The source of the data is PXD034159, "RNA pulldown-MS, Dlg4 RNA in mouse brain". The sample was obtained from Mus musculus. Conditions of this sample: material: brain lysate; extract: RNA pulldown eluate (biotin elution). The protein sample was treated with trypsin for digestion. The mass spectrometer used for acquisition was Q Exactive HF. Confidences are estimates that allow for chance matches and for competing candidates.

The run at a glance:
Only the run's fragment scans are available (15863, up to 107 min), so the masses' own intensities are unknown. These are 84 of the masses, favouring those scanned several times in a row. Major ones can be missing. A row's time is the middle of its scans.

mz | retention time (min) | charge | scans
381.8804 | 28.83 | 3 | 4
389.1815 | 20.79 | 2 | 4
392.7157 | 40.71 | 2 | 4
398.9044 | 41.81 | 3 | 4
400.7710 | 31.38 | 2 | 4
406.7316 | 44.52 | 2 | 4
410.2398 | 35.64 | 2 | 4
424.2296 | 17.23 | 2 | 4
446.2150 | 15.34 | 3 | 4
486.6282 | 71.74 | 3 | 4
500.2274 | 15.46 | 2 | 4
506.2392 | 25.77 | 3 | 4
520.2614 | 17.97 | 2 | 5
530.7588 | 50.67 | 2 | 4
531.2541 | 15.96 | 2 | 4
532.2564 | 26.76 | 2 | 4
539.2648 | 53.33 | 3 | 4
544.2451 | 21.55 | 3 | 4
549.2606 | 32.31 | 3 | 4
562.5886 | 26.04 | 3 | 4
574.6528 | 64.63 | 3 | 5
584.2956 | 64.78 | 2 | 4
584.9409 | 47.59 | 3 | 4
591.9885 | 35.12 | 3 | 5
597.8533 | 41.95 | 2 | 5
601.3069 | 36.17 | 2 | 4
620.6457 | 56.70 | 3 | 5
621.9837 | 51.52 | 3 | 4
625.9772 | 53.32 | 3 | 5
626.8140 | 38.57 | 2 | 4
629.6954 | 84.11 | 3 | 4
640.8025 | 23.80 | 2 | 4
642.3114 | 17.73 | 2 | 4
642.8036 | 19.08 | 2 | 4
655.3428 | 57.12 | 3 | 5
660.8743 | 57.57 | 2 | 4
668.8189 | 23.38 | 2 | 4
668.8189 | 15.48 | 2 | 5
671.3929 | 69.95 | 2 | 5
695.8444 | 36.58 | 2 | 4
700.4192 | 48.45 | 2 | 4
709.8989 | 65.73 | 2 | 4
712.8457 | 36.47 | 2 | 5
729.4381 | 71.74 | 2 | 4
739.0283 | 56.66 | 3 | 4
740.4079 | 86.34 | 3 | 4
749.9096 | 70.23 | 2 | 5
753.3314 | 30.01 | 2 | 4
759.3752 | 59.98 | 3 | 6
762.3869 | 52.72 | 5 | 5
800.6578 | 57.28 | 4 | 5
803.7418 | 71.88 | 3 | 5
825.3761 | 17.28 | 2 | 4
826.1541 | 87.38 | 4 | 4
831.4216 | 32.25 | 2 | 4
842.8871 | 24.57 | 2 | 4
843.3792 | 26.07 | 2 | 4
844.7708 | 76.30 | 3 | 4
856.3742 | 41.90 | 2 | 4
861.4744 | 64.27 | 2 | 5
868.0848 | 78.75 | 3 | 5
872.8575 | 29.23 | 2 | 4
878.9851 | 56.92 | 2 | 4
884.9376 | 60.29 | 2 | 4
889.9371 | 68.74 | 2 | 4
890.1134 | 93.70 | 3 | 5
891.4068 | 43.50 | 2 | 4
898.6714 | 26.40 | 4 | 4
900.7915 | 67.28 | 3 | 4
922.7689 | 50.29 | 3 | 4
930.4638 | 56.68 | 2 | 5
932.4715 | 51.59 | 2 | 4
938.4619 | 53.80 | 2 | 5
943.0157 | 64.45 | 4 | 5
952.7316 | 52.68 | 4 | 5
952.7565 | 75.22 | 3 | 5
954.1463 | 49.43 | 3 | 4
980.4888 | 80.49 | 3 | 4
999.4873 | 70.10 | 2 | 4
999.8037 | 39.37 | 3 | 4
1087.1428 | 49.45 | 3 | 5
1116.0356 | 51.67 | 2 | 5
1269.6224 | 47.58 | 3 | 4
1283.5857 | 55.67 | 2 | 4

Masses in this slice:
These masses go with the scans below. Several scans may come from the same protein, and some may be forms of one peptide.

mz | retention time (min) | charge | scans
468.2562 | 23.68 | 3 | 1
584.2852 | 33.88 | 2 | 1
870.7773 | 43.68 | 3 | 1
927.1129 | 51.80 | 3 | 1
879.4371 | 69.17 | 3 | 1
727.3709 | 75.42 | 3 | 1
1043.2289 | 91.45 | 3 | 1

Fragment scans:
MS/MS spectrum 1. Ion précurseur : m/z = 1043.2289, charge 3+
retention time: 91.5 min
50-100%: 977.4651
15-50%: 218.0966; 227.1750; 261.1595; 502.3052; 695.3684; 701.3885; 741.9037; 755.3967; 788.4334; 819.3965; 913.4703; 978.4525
Matches:
1. ILFQAQSPIQQLDLITDLLGTPSLEAM[+15.9949]R (60%)
Protein: Serine/threonine-protein kinase NLK (Nlk, O54949), if the peptide is right
Fragment matches: 819.3965 is y7, 977.4651 is y9, 227.1750 is b2, 502.3052 is b4, 701.3885 is b6, 788.4334 is b7, 755.3967 is y7-CH4SO, 913.4703 is y9-CH4SO, 261.1595 is internal LF, 695.3684 is internal PIQQLD

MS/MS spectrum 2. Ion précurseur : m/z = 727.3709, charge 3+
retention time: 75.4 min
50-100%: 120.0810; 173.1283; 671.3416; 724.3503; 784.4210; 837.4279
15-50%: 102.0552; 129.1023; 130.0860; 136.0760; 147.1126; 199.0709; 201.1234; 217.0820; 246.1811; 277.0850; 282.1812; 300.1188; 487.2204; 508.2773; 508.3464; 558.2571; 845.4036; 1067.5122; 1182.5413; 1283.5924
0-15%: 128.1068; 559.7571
Matches:
1. M[+15.9949]EPIAIIITDTEISEFDVK (99%)
Protein: A-kinase anchor protein 5 (Akap5, D3YVF0)
Fragment matches: 147.1126 is y1, 246.1811 is y2, 508.2773 is y4, 724.3503 is y6, 837.4279 is y7, 1067.5122 is y9, 1182.5413 is y10, 1283.5924 is y11, 277.0850 is b2, 487.2204 is b4, 558.2571 is b5, 671.3416 is b6, 784.4210 is b7, 129.1023 is y1-H2O, 130.0860 is y1-NH3, 173.1283 is internal IS-CO, 199.0709 is internal TD-H2O, 201.1234 is internal IS, 217.0820 is internal TD, 282.1812 is internal PIA, 508.3464 is internal PIAII, 102.0552 is imm(E), 120.0810 is imm(F)

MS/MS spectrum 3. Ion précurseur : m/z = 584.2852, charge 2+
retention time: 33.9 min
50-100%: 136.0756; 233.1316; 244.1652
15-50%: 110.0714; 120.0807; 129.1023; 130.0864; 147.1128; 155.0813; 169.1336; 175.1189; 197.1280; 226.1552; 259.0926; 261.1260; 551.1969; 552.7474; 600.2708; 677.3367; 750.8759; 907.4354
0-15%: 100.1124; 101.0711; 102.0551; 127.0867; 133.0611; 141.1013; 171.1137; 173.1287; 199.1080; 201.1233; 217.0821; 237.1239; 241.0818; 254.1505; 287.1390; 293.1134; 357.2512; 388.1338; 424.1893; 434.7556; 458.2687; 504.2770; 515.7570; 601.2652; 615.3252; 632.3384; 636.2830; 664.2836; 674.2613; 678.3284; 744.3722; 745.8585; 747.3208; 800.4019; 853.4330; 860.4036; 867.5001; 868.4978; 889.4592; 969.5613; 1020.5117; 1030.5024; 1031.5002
Matches:
1. M[+15.9949]LYEEEIPK (99%)
Protein: Protein phosphatase 1 regulatory subunit 12B (Ppp1r12b, Q8BG95)
Fragment matches: 147.1128 is y1, 244.1652 is y2, 357.2512 is y3, 615.3252 is y5, 744.3722 is y6, 907.4354 is y7, 1020.5117 is y8, 261.1260 is b2, 424.1893 is b3, 129.1023 is y1-H2O, 130.0864 is y1-NH3, 226.1552 is y2-H2O, 197.1280 is b2-CH4SO, 747.3208 is b6-CH4SO, 860.4036 is b7-CH4SO, 233.1316 is a2, 388.1338 is internal EEE, 551.1969 is internal YEEE, 102.0551 is imm(E), 136.0756 is imm(Y)

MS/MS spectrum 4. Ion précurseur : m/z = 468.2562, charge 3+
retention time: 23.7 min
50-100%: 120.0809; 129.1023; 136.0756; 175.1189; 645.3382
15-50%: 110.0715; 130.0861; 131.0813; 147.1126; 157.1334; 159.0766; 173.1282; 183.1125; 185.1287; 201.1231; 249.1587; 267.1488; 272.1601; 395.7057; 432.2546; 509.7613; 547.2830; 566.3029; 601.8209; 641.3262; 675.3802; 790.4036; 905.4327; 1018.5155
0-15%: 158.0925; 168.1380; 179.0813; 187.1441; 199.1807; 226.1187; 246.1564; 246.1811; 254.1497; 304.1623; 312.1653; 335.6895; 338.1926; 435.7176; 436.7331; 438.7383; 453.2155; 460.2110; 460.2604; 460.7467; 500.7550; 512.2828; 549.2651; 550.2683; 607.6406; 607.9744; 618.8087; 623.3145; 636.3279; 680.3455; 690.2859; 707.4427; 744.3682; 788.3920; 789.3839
Matches:
1. ISALLDDKDKER (99%)
Protein: Protein phosphatase 1 regulatory subunit 12B (Ppp1r12b, Q8BG95)
Fragment matches: 175.1189 is y1, 304.1623 is y2, 432.2546 is y3, 547.2830 is y4, 675.3802 is y5, 338.1926 is y5++, 790.4036 is y6, 395.7057 is y6++, 905.4327 is y7, 453.2155 is y7++, 1018.5155 is y8, 509.7613 is y8++, 566.3029 is y9++, 601.8209 is y10++, 645.3382 is y11++, 201.1231 is b2, 272.1601 is b3, 158.0925 is y1-NH3, 500.7550 is y8-H2O++, 636.3279 is y11-H2O++, 183.1125 is b2-H2O, 254.1497 is b3-H2O, 173.1282 is a2, 131.0813 is internal SA-CO, 157.1334 is internal AL-CO, 159.0766 is internal SA, 185.1287 is internal AL
Another precursor seems to contribute: FFEHEVK [z=2] - 147.1126 is y1, 246.1811 is y2, 512.2828 is y4, 641.3262 is y5, 690.2859 is b5, 788.3920 is y6

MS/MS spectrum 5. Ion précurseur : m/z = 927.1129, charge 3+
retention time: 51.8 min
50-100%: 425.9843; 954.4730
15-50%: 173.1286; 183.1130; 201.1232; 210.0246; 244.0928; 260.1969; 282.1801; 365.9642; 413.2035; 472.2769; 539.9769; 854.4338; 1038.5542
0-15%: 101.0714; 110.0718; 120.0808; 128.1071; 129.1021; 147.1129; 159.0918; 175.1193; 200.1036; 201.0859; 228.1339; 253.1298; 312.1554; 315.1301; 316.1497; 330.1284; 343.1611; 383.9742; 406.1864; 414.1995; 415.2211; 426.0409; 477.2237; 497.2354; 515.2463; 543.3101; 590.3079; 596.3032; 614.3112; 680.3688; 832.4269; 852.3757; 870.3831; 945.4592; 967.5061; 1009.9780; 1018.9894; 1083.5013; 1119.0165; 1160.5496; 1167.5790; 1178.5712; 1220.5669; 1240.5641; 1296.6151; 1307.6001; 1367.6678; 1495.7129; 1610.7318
Matches:
1. VTVDQAEEPTVDQAEEAISSHAPDLK (99%)
Protein: A-kinase anchor protein 5 (Akap5, D3YVF0)
Fragment matches: 147.1129 is y1, 260.1969 is y2, 472.2769 is y4, 543.3101 is y5, 680.3688 is y6, 854.4338 is y8, 967.5061 is y9, 1038.5542 is y10, 1167.5790 is y11, 1367.6678 is y13, 1495.7129 is y14, 954.4730 is y18++, 1018.9894 is y19++, 1083.5013 is y20++, 1240.5641 is y23++, 201.1232 is b2, 415.2211 is b4, 614.3112 is b6, 1119.0165 is b21++, 129.1021 is y1-H2O, 945.4592 is y18-H2O++, 1009.9780 is y19-H2O++, 183.1130 is b2-H2O, 282.1801 is b3-H2O, 596.3032 is b6-H2O, 173.1286 is a2, 200.1036 is internal QA, 201.0859 is internal AE, 244.0928 is internal DQ, 315.1301 is internal DQA, 316.1497 is internal TVD, 330.1284 is internal AEE, 343.1611 is internal VDQ, 413.2035 is internal PTVD, 414.1995 is internal VDQA, 101.0714 is imm(Q), 110.0718 is imm(H)

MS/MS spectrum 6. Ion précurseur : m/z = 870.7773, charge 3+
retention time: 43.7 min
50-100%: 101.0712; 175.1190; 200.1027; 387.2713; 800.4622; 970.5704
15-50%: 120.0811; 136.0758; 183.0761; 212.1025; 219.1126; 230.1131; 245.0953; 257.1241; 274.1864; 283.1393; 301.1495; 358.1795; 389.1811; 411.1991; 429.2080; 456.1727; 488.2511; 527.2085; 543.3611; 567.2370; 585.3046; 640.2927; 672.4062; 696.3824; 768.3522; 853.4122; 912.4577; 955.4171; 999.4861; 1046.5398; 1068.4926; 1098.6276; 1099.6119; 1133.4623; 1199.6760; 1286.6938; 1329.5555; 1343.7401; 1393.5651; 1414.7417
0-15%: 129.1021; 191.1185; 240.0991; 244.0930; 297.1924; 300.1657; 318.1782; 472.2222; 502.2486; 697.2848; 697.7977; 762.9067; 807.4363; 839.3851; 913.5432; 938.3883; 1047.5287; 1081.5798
Matches:
1. AQTQPDDQAIQAGSTQGLQEGVLVR (99%)
Protein: A-kinase anchor protein 5 (Akap5, D3YVF0)
Fragment matches: 175.1190 is y1, 274.1864 is y2, 387.2713 is y3, 543.3611 is y5, 672.4062 is y6, 800.4622 is y7, 913.5432 is y8, 970.5704 is y9, 1098.6276 is y10, 1199.6760 is y11, 1286.6938 is y12, 1343.7401 is y13, 1414.7417 is y14, 200.1027 is b2, 301.1495 is b3, 429.2080 is b4, 955.4171 is b9, 1068.4926 is b10, 762.9067 is y15-H2O++, 183.0761 is b2-NH3, 283.1393 is b3-H2O, 411.1991 is b4-H2O, 938.3883 is b9-NH3, 212.1025 is internal QT-H2O, 230.1131 is internal QT, 244.0930 is internal DQ, 257.1241 is internal QAG, 456.1727 is internal QPDD, 527.2085 is internal PDDQA, 640.2927 is internal PDDQAI, 101.0712 is imm(Q)

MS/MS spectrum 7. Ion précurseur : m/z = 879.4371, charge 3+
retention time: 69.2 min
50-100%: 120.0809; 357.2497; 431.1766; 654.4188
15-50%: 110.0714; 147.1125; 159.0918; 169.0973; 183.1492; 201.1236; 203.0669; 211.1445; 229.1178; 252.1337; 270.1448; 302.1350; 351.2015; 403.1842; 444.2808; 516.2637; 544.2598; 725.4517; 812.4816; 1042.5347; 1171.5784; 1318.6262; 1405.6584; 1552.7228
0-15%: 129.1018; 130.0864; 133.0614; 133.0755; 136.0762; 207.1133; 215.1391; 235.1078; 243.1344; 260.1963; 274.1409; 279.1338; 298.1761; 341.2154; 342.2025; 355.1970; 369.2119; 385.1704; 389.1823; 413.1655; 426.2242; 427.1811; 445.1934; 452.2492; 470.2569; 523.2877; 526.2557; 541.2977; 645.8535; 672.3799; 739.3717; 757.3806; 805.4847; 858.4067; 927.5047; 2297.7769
Matches:
1. SDVEIPATVTAFSFEDDSAPLSPLK (99%)
Protein: Gamma-adducin (Add3, Q9QYB5)
Fragment matches: 147.1125 is y1, 260.1963 is y2, 357.2497 is y3, 444.2808 is y4, 654.4188 is y6, 725.4517 is y7, 812.4816 is y8, 927.5047 is y9, 1042.5347 is y10, 1171.5784 is y11, 1405.6584 is y13, 1552.7228 is y14, 203.0669 is b2, 302.1350 is b3, 431.1766 is b4, 544.2598 is b5, 1318.6262 is b13, 129.1018 is y1-H2O, 130.0864 is y1-NH3, 413.1655 is b4-H2O, 526.2557 is b5-H2O, 274.1409 is a3, 403.1842 is a4, 516.2637 is a5, 169.0973 is internal PA, 183.1492 is internal IP-CO, 201.1236 is internal TV, 207.1133 is internal FS-CO, 211.1445 is internal IP, 215.1391 is internal EI-CO, 229.1178 is internal VE, 235.1078 is internal FS, 243.1344 is internal EI, 252.1337 is internal PAT-H2O, 270.1448 is internal PAT, 298.1761 is internal PLS, 342.2025 is internal VEI, 369.2119 is internal PATV, 470.2569 is internal PATVT, 541.2977 is internal PATVTA, 120.0809 is imm(F)

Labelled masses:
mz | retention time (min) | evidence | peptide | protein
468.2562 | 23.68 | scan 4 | ISALLDDKDKER | Ppp1r12b
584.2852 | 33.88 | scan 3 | M[+15.9949]LYEEEIPK | Ppp1r12b
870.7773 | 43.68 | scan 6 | AQTQPDDQAIQAGSTQGLQEGVLVR | Akap5
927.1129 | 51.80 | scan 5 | VTVDQAEEPTVDQAEEAISSHAPDLK | Akap5
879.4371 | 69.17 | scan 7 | SDVEIPATVTAFSFEDDSAPLSPLK | Add3
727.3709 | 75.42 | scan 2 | M[+15.9949]EPIAIIITDTEISEFDVK | Akap5
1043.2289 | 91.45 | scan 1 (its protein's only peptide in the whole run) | ILFQAQSPIQQLDLITDLLGTPSLEAM[+15.9949]R (uncertain) | Nlk, if the peptide is right (rests on one peptide)

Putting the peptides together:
- Scans 2, 5 and 6: 3 peptides of A-kinase anchor protein 5 (Akap5, D3YVF0). These scans cover residues 158-182, 611-636 and 653-671 of its 745 residues.
- Scans 3 and 4: 2 peptides of Protein phosphatase 1 regulatory subunit 12B (Ppp1r12b, Q8BG95). These scans cover residues 338-346 and 476-487 of its 976 residues.